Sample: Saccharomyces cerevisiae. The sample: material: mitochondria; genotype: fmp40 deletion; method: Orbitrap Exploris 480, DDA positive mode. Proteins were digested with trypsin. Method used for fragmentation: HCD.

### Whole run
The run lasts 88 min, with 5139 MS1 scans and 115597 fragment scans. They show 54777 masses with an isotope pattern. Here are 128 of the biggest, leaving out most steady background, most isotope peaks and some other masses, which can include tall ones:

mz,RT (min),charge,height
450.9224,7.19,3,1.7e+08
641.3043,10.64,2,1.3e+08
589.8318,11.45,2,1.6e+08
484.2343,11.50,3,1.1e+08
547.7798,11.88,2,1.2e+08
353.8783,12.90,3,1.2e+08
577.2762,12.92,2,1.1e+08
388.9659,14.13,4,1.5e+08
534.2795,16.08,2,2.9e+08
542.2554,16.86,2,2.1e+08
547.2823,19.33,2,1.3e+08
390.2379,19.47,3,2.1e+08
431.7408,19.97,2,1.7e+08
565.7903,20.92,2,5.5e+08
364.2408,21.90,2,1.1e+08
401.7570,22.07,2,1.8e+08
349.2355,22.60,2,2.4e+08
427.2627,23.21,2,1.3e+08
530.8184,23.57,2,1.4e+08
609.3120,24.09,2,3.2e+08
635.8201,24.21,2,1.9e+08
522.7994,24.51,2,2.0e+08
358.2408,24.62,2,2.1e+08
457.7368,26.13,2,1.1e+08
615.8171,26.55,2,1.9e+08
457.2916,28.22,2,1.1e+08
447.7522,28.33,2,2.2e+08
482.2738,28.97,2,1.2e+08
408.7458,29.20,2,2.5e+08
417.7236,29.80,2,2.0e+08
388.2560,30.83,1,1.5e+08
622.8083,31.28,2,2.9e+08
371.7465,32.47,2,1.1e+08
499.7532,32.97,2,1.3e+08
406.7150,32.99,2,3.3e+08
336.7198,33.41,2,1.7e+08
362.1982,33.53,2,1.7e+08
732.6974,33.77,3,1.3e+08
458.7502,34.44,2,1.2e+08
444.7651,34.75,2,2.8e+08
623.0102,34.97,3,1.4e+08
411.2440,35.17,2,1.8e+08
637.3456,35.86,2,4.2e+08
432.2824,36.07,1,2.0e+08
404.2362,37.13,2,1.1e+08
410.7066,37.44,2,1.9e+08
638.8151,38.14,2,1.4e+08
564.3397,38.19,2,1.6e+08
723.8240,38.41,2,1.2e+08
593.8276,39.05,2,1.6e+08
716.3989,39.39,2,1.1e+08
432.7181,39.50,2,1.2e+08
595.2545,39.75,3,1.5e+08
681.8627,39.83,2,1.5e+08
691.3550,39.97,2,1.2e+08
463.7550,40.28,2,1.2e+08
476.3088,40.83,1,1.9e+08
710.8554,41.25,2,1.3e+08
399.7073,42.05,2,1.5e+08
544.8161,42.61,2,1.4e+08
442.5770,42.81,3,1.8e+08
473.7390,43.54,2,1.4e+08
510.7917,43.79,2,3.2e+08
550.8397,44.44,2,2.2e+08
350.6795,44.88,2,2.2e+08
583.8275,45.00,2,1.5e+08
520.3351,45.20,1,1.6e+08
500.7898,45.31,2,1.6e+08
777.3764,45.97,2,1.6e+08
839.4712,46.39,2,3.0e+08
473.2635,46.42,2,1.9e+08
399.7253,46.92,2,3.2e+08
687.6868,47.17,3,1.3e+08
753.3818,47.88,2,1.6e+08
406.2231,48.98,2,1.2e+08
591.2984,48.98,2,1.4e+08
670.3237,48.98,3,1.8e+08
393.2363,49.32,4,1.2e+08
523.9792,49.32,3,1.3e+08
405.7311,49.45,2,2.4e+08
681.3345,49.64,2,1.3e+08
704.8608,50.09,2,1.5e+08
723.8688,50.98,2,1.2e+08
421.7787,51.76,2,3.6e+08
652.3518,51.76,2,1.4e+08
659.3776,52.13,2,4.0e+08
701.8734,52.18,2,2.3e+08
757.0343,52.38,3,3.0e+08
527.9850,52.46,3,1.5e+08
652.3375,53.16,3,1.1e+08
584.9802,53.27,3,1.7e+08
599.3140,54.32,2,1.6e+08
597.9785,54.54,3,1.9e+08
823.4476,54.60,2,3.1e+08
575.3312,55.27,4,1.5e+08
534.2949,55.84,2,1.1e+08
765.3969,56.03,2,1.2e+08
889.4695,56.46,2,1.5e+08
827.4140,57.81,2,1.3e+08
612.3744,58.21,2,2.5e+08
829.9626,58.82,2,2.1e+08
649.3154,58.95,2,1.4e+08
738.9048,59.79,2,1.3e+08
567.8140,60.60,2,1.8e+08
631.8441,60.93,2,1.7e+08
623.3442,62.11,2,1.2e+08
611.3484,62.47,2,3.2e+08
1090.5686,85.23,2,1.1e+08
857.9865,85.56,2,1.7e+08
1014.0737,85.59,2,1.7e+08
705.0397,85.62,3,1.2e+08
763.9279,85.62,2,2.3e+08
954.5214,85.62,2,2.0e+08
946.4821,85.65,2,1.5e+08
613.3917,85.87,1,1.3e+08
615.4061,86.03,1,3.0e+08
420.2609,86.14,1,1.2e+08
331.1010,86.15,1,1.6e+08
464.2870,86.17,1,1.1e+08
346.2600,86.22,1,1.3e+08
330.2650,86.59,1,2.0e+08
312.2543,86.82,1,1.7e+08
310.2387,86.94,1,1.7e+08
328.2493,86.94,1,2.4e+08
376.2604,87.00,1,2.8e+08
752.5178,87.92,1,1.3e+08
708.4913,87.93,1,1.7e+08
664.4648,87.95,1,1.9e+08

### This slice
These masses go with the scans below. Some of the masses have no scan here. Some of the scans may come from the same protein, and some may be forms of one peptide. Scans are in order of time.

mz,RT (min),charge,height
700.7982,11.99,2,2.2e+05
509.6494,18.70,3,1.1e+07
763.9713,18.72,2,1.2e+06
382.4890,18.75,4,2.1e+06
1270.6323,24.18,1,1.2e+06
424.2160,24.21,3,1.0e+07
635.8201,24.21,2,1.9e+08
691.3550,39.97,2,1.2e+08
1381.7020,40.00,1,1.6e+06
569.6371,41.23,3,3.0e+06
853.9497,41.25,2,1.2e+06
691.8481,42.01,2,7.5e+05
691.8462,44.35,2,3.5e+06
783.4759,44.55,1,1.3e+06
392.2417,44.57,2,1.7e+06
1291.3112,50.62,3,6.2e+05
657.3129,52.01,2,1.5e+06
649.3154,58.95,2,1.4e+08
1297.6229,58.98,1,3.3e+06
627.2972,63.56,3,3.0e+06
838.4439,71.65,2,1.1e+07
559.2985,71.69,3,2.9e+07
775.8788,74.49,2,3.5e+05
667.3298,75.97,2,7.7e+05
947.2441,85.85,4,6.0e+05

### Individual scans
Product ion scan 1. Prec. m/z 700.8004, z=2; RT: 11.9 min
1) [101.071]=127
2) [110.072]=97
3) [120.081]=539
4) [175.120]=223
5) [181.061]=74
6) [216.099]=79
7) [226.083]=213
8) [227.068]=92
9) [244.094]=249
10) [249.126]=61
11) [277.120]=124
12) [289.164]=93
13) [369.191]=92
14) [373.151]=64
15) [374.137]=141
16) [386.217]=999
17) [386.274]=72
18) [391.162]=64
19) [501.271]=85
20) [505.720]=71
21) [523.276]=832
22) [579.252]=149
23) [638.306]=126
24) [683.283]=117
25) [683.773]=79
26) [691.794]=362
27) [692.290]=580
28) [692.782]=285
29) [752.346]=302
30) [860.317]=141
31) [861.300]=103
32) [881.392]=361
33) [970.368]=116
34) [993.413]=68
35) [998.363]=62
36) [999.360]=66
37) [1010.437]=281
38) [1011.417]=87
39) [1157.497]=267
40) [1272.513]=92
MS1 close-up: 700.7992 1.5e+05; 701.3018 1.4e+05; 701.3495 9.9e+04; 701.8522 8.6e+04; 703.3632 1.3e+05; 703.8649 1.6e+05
Peak labels: 175.120 y(1), 289.164 y(2), 386.217 y(3), 523.276 y(4), 638.306 y(5), 752.346 y(6), 881.392 y(7), 1010.437 y(8), 505.720 y(8)(2+), 1157.497 y(9), 579.252 y(9)(2+), 244.094 b(2), 391.162 b(3), 369.191 y(3)-17, 993.413 y(8)-17, 226.083 b(2)-18, 227.068 b(2)-17, 373.151 b(3)-18, 374.137 b(3)-17, 860.317 b(7)-18, 861.300 b(7)-17, 998.363 b(8)-17, 101.071 a(1), 216.099 a(2), 691.794 parent-18(2+), 692.290 parent-17(2+), 249.126 int(FE-28), 277.120 int(FE), 110.072 immonium H, 120.081 immonium F, 999.360 b(8)-17 isotope
Call: QDFEENDHPNR (prob. 99%)
Source protein: Cytochrome b-c1 complex subunit 1, mitochondrial (COR1, P07256)

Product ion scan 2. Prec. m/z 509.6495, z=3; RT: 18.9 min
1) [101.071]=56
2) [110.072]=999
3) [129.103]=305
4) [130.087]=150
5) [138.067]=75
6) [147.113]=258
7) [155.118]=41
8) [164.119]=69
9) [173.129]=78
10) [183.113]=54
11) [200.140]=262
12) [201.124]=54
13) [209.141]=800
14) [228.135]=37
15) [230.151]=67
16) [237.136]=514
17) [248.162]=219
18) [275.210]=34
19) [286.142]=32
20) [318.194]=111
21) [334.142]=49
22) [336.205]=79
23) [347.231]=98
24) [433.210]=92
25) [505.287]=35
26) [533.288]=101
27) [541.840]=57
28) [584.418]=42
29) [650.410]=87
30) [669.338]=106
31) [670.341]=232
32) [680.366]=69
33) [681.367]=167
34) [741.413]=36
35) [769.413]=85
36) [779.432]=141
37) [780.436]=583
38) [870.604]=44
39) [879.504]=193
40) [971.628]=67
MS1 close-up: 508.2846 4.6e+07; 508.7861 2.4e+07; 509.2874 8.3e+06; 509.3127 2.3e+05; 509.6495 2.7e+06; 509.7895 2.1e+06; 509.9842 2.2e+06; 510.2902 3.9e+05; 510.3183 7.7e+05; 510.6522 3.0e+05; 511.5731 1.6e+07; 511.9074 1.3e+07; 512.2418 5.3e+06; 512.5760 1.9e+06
Peak labels: 147.113 y(1), 275.210 y(2), 584.418 y(5), 971.628 y(9), 650.410 y(12)(2+), 228.135 b(2), 129.103 y(1)-18, 130.087 y(1)-17, 541.840 y(10)-17(2+), 200.140 a(2), 101.071 immonium Q
Call: NLSLQTGTKPVLKK (prob. 90%)
Source protein: Cytochrome b-c1 complex subunit 1, mitochondrial (COR1, P07256)

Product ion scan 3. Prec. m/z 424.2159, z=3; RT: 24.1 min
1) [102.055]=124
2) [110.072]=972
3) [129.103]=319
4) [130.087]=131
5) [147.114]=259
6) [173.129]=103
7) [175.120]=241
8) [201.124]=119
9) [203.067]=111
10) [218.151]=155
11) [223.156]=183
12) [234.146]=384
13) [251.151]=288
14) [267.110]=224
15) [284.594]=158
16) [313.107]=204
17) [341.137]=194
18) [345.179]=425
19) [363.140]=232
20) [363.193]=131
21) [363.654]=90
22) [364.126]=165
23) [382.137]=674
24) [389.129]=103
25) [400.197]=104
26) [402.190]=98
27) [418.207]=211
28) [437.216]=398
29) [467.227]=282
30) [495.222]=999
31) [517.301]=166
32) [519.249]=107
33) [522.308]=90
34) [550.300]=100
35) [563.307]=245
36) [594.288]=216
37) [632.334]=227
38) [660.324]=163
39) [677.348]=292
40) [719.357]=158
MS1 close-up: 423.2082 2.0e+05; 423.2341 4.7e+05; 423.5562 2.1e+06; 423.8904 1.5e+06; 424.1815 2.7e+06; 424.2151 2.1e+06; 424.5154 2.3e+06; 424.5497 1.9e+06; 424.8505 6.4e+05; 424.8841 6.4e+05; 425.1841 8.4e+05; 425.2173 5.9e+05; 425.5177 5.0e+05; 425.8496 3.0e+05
Peak labels: 147.114 y(1), 234.146 y(2), 363.193 y(3), 563.307 y(5), 677.348 y(6), 267.110 b(2), 382.137 b(3), 495.222 b(4), 594.288 b(5), 519.249 b(9)(2+), 129.103 y(1)-18, 130.087 y(1)-17, 345.179 y(3)-18, 660.324 y(6)-17, 364.126 b(3)-18, 467.227 a(4), 173.129 int(SI-28), 201.124 int(SI), 102.055 immonium E, 110.072 immonium H
Call: HEDLVNSIESK (prob. 99%)
Source protein: Cytochrome b-c1 complex subunit 1, mitochondrial (COR1, P07256)

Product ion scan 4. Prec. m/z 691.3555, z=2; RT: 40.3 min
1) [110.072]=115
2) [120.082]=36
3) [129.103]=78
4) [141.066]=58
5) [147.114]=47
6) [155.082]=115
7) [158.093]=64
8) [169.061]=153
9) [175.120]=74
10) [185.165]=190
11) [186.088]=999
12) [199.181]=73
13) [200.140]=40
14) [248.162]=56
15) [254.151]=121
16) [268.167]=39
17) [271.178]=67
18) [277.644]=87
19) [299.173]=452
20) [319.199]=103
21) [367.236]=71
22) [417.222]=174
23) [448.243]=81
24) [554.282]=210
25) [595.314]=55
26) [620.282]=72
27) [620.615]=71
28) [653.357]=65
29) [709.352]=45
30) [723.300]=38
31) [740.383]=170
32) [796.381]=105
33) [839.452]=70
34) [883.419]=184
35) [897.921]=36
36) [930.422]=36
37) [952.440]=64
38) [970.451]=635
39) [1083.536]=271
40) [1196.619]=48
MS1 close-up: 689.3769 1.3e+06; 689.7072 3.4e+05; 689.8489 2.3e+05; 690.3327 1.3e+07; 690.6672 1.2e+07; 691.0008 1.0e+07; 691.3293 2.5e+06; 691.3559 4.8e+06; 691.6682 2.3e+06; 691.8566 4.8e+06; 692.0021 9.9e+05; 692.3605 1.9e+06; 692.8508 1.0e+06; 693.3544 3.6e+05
Peak labels: 147.114 y(1), 248.162 y(2), 319.199 y(3), 448.243 y(4), 595.314 y(5), 709.352 y(6), 796.381 y(7), 883.419 y(8), 970.451 y(9), 1083.536 y(10), 1196.619 y(11), 186.088 b(2), 299.173 b(3), 129.103 y(1)-18, 952.440 y(9)-18, 169.061 b(2)-17, 158.093 a(2), 271.178 a(3), 120.082 immonium F
Call: ANLLSSSNFEATK (prob. 99%)
Source protein: Cytochrome b-c1 complex subunit 1, mitochondrial (COR1, P07256)

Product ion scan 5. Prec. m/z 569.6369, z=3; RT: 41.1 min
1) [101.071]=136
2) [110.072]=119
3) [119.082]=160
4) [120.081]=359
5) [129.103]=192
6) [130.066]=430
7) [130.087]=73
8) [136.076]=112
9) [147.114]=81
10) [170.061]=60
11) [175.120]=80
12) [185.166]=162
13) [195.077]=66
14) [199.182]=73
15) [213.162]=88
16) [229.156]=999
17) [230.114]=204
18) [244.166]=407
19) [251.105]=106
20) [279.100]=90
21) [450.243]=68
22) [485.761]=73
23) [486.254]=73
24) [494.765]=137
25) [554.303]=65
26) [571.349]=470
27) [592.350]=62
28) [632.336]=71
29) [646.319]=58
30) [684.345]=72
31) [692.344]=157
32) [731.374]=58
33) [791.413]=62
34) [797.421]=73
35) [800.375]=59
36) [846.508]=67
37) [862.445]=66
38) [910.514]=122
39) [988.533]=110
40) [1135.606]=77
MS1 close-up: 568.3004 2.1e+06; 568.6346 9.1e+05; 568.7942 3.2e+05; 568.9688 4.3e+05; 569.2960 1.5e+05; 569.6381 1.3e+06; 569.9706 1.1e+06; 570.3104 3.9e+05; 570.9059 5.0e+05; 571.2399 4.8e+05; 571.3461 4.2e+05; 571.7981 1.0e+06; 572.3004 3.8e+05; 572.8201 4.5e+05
Peak labels: 229.156 y(2), 213.162 b(2), 592.350 b(5), 988.533 b(9), 494.765 b(9)(2+), 1135.606 b(10), 632.336 b(11)(2+), 554.303 y(5)-18, 450.243 b(8)-18(2+), 485.761 b(9)-18(2+), 731.374 b(13)-17(2+), 185.166 a(2), 101.071 immonium Q, 110.072 immonium H, 120.081 immonium F
Call: VLEHLHSTAFQNTPL (prob. 85%)
Source protein: Cytochrome b-c1 complex subunit 1, mitochondrial (COR1, P07256)

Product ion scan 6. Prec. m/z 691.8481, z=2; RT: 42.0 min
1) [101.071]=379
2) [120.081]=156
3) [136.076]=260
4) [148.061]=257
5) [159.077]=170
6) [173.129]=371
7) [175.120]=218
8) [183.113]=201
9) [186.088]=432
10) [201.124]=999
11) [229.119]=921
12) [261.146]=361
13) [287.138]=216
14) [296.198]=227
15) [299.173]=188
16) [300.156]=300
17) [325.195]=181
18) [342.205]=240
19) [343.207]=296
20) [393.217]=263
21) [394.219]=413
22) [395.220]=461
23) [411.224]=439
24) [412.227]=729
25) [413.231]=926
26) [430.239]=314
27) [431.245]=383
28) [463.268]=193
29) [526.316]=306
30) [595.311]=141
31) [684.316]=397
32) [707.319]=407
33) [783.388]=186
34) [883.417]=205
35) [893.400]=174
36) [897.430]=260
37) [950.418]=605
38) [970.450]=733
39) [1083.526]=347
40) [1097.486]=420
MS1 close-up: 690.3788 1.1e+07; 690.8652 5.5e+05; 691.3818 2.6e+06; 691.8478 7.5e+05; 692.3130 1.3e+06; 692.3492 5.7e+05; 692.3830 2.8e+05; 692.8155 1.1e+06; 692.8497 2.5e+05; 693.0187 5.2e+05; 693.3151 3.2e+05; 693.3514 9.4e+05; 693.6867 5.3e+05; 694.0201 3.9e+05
Peak labels: 595.311 y(5), 883.417 y(8), 970.450 y(9), 1083.526 y(10), 300.156 b(3), 159.077 a(2), 342.205 int(N(deam)LL), 120.081 immonium F
Call: AN(deam)LLSSSNFEATK (prob. 35%) / ANLLSSSNFEATK isolated at M+1 (prob. 15%)
Either deamidation, or the instrument picked a heavier isotope.
Source protein: Cytochrome b-c1 complex subunit 1, mitochondrial (COR1, P07256), if the peptide is right

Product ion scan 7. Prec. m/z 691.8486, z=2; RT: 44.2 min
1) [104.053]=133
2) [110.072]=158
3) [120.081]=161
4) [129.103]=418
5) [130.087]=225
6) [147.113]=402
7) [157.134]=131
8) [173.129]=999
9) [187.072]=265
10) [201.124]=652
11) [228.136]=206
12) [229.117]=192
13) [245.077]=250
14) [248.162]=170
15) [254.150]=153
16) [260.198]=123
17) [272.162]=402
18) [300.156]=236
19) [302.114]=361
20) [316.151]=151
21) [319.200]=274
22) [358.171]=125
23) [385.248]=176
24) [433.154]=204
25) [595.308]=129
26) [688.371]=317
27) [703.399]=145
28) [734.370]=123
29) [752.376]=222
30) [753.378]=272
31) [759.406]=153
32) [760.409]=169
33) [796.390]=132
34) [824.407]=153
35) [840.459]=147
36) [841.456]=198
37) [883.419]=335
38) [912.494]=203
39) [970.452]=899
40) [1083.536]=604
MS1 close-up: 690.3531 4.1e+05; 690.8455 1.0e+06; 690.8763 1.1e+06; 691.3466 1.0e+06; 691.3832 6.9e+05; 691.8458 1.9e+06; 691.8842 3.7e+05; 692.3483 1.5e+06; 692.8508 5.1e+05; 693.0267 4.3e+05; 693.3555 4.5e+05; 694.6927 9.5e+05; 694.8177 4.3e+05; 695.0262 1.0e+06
Compared with scan 4, this peptide measures about 0.99 Da heavier. The peaks in common include scan 4's y(1), y(2), y(3), y(5), y(7), y(8), y(9) and y(10). Moved by the same mass: that scan's b(2) to 187.072, b(3) to 300.156.
Peak labels: 147.113 y(1), 248.162 y(2), 319.200 y(3), 595.308 y(5), 796.390 y(7), 883.419 y(8), 970.452 y(9), 1083.536 y(10), 187.072 b(2), 300.156 b(3), 129.103 y(1)-18, 130.087 y(1)-17, 272.162 a(3), 120.081 immonium F
Call: AN(deam)LLSSSNFEATK (prob. 98%)
Source protein: Cytochrome b-c1 complex subunit 1, mitochondrial (COR1, P07256)

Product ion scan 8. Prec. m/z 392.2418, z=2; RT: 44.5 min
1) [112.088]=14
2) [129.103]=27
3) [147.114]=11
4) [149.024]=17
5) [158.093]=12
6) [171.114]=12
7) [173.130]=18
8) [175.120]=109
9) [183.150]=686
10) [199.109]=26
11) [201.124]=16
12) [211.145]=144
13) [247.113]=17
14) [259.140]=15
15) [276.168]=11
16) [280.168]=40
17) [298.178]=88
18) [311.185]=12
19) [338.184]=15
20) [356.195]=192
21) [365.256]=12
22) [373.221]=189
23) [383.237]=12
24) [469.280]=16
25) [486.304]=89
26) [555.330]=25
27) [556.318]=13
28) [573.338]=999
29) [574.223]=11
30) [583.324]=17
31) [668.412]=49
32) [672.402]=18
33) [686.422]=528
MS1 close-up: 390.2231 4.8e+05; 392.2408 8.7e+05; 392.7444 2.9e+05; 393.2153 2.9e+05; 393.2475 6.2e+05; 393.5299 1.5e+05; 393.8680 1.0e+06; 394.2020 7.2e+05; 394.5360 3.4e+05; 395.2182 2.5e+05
Peak labels: 175.120 y(1), 276.168 y(2), 373.221 y(3), 486.304 y(4), 573.338 y(5), 686.422 y(6), 211.145 b(2), 298.178 b(3), 158.093 y(1)-17, 259.140 y(2)-17, 356.195 y(3)-17, 469.280 y(4)-17, 555.330 y(5)-18, 668.412 y(6)-18, 280.168 b(3)-18, 183.150 a(2), 383.237 parent-18(2+), 171.114 int(PT-28), 173.130 int(LS-28), 199.109 int(PT), 201.124 int(LS), 112.088 immonium R-17
Call: PLSLPTR (prob. 99%)
Source protein: Cytochrome b-c1 complex subunit 1, mitochondrial (COR1, P07256)

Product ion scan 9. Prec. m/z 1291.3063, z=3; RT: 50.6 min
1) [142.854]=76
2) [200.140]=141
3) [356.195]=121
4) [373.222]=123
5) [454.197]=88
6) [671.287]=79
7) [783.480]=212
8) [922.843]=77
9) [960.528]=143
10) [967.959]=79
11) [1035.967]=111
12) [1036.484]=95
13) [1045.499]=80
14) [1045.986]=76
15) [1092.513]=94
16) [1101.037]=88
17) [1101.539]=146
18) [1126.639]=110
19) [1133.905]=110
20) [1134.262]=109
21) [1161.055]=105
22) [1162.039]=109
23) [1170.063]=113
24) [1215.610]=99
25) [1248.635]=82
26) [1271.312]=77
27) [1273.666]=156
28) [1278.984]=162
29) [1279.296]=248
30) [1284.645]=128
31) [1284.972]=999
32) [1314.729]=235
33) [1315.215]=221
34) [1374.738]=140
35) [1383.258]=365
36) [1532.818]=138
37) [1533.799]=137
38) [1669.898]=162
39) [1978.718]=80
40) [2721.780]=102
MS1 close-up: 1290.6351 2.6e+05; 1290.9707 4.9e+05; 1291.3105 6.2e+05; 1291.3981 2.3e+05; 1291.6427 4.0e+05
Peak labels: 373.222 y(3), 783.480 y(7), 1126.639 y(10), 1273.666 y(11), 1532.818 y(14), 1669.898 y(15), 960.528 y(17)(2+), 1314.729 y(23)(2+), 1383.258 y(24)(2+), 356.195 b(3), 1101.539 b(18)(2+), 1170.063 b(19)(2+), 1374.738 y(24)-17(2+), 454.197 b(4)-17, 967.959 b(16)-17(2+), 1035.967 b(17)-18(2+), 1036.484 b(17)-17(2+), 1092.513 b(18)-18(2+), 1161.055 b(19)-18(2+), 200.140 a(2), 1284.972 parent-18(3+)
Call: QVQDFEEN(deam)DHPNRVLEHLHSTAFQNTPLSLPTR isolated at M+1 (prob. 45%) / Q(deam)VQDFEENDHPNRVLEHLHSTAFQNTPLSLPTR isolated at M+1 (prob. 20%) / QVQ(deam)DFEENDHPNRVLEHLHSTAFQNTPLSLPTR isolated at M+1 (prob. 10%) / QVQDFEENDHPN(deam)RVLEHLHSTAFQNTPLSLPTR isolated at M+1 (prob. 5%)
Source protein: Cytochrome b-c1 complex subunit 1, mitochondrial (COR1, P07256)

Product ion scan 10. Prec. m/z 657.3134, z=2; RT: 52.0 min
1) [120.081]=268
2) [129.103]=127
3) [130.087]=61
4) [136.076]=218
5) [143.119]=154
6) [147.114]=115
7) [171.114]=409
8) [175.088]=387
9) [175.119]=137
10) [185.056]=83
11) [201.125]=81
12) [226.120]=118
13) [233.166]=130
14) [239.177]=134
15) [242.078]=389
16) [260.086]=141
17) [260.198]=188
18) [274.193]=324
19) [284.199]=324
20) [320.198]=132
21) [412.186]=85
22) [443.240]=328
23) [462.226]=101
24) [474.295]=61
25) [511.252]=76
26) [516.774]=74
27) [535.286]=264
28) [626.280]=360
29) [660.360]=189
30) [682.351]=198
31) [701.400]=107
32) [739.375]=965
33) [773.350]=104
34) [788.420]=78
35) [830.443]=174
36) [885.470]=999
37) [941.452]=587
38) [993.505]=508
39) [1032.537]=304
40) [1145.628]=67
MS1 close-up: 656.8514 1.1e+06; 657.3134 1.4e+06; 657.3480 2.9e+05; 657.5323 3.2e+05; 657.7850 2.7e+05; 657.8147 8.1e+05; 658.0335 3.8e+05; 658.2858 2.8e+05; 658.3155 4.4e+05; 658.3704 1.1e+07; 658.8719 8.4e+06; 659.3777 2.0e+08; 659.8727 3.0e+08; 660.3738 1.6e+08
Peak labels: 175.119 y(1), 535.286 y(5), 682.351 y(6), 739.375 y(7), 941.452 y(8), 260.086 b(3), 462.226 y(8)-18(2+), 185.056 b(2)-18, 242.078 b(3)-18, 120.081 immonium F
Call: DSGLW(ox)GFSTATR (prob. 90%)
Source protein: Cytochrome b-c1 complex subunit 1, mitochondrial (COR1, P07256)

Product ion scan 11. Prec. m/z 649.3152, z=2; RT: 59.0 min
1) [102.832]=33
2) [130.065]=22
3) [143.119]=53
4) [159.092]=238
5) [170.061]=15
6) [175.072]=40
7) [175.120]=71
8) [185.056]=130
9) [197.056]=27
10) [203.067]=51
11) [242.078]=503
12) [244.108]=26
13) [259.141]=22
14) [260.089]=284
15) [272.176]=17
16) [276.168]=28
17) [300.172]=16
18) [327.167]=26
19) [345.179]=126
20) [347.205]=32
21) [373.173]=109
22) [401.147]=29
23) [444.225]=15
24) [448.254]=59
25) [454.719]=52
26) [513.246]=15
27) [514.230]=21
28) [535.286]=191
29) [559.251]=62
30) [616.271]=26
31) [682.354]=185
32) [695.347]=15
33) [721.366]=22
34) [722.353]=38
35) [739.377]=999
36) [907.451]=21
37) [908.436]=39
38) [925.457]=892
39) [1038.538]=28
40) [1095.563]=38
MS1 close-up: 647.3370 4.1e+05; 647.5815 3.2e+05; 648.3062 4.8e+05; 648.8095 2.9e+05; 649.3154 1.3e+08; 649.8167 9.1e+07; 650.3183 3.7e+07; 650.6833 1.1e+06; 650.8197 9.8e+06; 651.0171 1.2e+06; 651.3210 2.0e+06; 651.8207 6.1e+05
Compared with scan 10, the neutral mass is about 16.00 Da lighter. Recurring here: that scan's b(3), y(1), y(5), y(6) and y(7). Moved by the same mass: scan 10's y(8) to 925.457.
Peak labels: 175.120 y(1), 276.168 y(2), 347.205 y(3), 448.254 y(4), 535.286 y(5), 682.354 y(6), 739.377 y(7), 925.457 y(8), 1038.538 y(9), 1095.563 y(10), 203.067 b(2), 260.089 b(3), 373.173 b(4), 559.251 b(5), 616.271 b(6), 259.141 y(2)-17, 721.366 y(7)-18, 722.353 y(7)-17, 907.451 y(8)-18, 908.436 y(8)-17, 454.719 y(8)-17(2+), 185.056 b(2)-18, 242.078 b(3)-18, 175.072 a(2), 345.179 a(4), 244.108 int(WG), 272.176 int(LW-28), 300.172 int(LW), 444.225 int(SGLW), 159.092 immonium W
Call: DSGLWGFSTATR (prob. 99%)
Source protein: Cytochrome b-c1 complex subunit 1, mitochondrial (COR1, P07256)

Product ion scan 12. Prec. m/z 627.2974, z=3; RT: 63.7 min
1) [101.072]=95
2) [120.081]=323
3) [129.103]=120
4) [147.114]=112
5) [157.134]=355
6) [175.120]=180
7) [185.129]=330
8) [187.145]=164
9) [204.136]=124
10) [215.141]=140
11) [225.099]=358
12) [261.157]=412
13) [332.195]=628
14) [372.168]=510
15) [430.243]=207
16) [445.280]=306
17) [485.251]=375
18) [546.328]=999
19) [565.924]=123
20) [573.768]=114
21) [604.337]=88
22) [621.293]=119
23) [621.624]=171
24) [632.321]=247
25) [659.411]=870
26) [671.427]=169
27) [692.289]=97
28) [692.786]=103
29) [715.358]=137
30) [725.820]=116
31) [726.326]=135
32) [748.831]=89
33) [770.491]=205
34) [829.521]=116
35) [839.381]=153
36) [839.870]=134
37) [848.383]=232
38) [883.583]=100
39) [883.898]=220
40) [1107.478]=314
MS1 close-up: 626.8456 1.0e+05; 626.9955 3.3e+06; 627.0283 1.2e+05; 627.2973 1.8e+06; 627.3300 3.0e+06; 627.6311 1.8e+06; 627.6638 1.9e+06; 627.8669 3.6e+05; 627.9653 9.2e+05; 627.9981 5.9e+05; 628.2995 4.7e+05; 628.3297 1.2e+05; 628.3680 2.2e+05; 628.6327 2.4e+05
Peak labels: 175.120 y(1), 430.243 y(4), 692.289 y(12)(2+), 748.831 y(13)(2+), 848.383 y(15)(2+), 565.924 y(15)(3+), 883.898 y(16)(2+), 185.129 b(2), 839.381 y(15)-18(2+), 839.870 y(15)-17(2+), 157.134 a(2), 621.293 parent-18(3+), 621.624 parent-17(3+), 101.072 immonium Q, 120.081 immonium F, 692.786 y(12)(2+) isotope
Call: LAAQIFGSYNAFEPASR with a calcium ion in place of two protons (+37.947 Da); the site is not settled (prob. 40%) / IADDRDEPIFSGNSESK (prob. 15%)
Different peptides fit this precursor.
Source protein: Cytochrome b-c1 complex subunit 1, mitochondrial (COR1, P07256), if the peptide is right

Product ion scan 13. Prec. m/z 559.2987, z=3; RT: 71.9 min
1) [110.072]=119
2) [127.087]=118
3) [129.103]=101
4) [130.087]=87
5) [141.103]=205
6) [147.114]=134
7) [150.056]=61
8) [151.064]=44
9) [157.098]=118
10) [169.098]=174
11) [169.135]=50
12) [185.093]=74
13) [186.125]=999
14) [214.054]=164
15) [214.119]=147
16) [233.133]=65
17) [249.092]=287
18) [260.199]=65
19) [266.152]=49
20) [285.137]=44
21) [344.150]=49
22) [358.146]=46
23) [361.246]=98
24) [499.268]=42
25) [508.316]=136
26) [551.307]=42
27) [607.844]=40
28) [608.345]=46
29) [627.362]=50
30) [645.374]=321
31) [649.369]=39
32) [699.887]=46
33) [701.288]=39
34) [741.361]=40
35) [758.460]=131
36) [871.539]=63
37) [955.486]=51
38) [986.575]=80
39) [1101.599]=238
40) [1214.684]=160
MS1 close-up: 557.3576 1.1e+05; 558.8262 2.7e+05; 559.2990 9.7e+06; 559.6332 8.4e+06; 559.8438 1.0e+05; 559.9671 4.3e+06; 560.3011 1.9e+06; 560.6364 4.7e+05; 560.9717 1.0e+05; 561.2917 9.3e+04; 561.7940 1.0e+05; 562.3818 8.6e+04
Peak labels: 147.114 y(1), 260.199 y(2), 361.246 y(3), 508.316 y(4), 645.374 y(5), 758.460 y(6), 871.539 y(7), 986.575 y(8), 1101.599 y(9), 551.307 y(9)(2+), 1214.684 y(10), 607.844 y(10)(2+), 214.119 b(2), 129.103 y(1)-18, 130.087 y(1)-17, 627.362 y(5)-18, 186.125 a(2), 249.092 int(TM(ox)), 285.137 int(HF), 344.150 int(IDD), 499.268 int(IHFT), 110.072 immonium H, 608.345 y(10)(2+) isotope
Call: NVTM(ox)IDDLIHFTLK (prob. 99%)
Source protein: Cytochrome b-c1 complex subunit 1, mitochondrial (COR1, P07256)

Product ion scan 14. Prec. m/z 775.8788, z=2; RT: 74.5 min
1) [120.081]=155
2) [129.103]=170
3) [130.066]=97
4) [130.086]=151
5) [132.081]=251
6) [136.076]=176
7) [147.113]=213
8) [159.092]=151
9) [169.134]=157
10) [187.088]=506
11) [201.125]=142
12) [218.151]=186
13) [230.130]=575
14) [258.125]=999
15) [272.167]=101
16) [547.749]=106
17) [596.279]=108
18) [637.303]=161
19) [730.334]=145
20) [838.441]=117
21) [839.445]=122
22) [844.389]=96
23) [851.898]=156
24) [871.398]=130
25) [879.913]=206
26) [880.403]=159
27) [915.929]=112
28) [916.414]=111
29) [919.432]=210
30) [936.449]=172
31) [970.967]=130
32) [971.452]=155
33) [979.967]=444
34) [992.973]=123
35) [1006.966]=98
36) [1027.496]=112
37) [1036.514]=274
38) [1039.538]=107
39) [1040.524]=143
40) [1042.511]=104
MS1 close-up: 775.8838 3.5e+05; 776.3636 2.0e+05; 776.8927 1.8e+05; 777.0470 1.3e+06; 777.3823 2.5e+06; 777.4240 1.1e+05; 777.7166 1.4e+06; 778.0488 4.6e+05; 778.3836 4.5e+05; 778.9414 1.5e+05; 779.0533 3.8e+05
Peak labels: 147.113 y(1), 218.151 y(2), 838.441 y(7), 1039.538 y(9), 129.103 y(1)-18, 130.086 y(1)-17, 201.125 y(2)-17, 120.081 immonium F, 136.076 immonium Y, 839.445 y(7) isotope
Call: EGEPVNSPNYFVAK (prob. 65%)
Source protein: Cytochrome b-c1 complex subunit 1, mitochondrial (COR1, P07256), if the peptide is right

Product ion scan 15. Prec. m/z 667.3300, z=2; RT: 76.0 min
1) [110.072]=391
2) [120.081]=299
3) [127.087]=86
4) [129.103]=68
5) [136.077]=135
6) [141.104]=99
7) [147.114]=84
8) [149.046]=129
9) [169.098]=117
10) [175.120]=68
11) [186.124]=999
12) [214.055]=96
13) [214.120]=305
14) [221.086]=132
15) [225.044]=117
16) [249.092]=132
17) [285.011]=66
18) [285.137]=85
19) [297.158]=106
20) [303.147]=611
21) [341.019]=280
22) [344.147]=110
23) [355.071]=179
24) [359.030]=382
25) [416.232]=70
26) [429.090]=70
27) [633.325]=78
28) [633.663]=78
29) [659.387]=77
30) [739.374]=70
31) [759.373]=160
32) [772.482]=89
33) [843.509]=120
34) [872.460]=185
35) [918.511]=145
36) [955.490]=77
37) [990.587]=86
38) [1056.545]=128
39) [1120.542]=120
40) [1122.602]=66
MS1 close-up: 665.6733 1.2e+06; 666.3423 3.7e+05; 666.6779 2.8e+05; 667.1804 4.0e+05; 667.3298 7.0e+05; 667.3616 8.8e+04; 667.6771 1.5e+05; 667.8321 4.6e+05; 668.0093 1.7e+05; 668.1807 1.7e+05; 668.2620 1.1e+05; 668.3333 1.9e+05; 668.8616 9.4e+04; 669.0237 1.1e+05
Compared with scan 13, the neutral mass is about 342.23 Da lighter. Shared peaks include that scan's b(2). Moved by the same mass: that scan's y(5) to 303.147 (y(2) here), y(6) to 416.232 (y(3) here), y(9) to 759.373 (y(6) here), y(10) to 872.460 (y(7) here).
Peak labels: 303.147 y(2), 416.232 y(3), 759.373 y(6), 872.460 y(7), 1120.542 y(9), 214.120 b(2), 285.137 y(2)-18, 955.490 y(8)-64, 1056.545 y(9)-64, 297.158 b(3)-18, 186.124 a(2), 249.092 int(TM(ox)), 344.147 int(IDD), 110.072 immonium H, 120.081 immonium F
Call: NVTM(ox)IDDLIHF (prob. 99%)
Source protein: Cytochrome b-c1 complex subunit 1, mitochondrial (COR1, P07256)

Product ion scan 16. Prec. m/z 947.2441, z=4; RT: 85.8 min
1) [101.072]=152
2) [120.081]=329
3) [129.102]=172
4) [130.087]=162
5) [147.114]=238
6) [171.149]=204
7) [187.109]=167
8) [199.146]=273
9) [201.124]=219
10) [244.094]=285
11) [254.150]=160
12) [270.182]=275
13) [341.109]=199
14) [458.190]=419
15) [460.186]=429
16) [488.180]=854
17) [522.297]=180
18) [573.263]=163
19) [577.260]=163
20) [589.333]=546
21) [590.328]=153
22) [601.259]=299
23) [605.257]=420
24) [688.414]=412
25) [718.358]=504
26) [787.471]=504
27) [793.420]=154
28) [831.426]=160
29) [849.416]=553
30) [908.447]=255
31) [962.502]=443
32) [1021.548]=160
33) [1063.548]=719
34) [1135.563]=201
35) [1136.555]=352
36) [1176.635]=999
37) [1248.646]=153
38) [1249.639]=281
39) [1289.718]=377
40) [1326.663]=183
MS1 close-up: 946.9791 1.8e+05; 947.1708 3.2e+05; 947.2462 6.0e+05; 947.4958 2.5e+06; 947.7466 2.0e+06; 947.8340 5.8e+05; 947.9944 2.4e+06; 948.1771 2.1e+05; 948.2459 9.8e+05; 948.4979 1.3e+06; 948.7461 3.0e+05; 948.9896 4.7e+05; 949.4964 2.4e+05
Peak labels: 147.114 y(1), 589.333 y(6), 787.471 y(8), 129.102 y(1)-18, 130.087 y(1)-17, 254.150 b(3)-18, 1248.646 b(23)-18(2+), 120.081 immonium F
Call: GTLESLENLVVADLESFANNHFLNSNAVVVGTGNIK (prob. 60%)
Source protein: Cytochrome b-c1 complex subunit 1, mitochondrial (COR1, P07256), if the peptide is right

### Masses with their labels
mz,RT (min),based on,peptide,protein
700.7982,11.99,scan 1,QDFEENDHPNR,COR1
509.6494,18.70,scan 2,NLSLQTGTKPVLKK,COR1
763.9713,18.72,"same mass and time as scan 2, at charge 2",NLSLQTGTKPVLKK,COR1
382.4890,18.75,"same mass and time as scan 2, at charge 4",NLSLQTGTKPVLKK,COR1
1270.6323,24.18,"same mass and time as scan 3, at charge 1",HEDLVNSIESK,COR1
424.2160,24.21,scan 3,HEDLVNSIESK,COR1
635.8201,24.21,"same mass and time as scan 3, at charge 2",HEDLVNSIESK,COR1
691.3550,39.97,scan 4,ANLLSSSNFEATK,COR1
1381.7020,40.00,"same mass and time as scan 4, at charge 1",ANLLSSSNFEATK,COR1
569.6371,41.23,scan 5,VLEHLHSTAFQNTPL,COR1
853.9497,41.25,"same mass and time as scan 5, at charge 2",VLEHLHSTAFQNTPL,COR1
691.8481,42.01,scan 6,AN(deam)LLSSSNFEATK (only a guess),"COR1, if the peptide is right"
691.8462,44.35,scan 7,AN(deam)LLSSSNFEATK,COR1
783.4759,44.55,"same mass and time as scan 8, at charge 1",PLSLPTR,COR1
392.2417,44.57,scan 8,PLSLPTR,COR1
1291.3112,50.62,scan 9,QVQDFEEN(deam)DHPNRVLEHLHSTAFQNTPLSLPTR isolated at M+1 (uncertain),COR1
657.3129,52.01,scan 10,DSGLW(ox)GFSTATR,COR1
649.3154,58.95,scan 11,DSGLWGFSTATR,COR1
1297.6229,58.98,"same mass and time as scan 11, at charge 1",DSGLWGFSTATR,COR1
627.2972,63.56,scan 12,LAAQIFGSYNAFEPASR with a calcium ion in place of two protons (+37.947 Da) (unlocalised) (only a guess),"COR1, if the peptide is right"
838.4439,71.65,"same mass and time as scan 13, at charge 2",NVTM(ox)IDDLIHFTLK,COR1
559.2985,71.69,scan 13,NVTM(ox)IDDLIHFTLK,COR1
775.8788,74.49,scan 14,EGEPVNSPNYFVAK (uncertain),"COR1, if the peptide is right"
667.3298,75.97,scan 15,NVTM(ox)IDDLIHF,COR1
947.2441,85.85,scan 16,GTLESLENLVVADLESFANNHFLNSNAVVVGTGNIK (uncertain),"COR1, if the peptide is right"

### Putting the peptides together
- Scans 1, 2, 3, 4, 5, 7, 8, 9, 10, 11, 13 and 15: 10 peptides of Cytochrome b-c1 complex subunit 1, mitochondrial (COR1, P07256). These scans cover residues 129-141, 147-179, 216-240 and 324-349 of its 457 residues. Scans 6, 12, 14 and 16 may belong here too.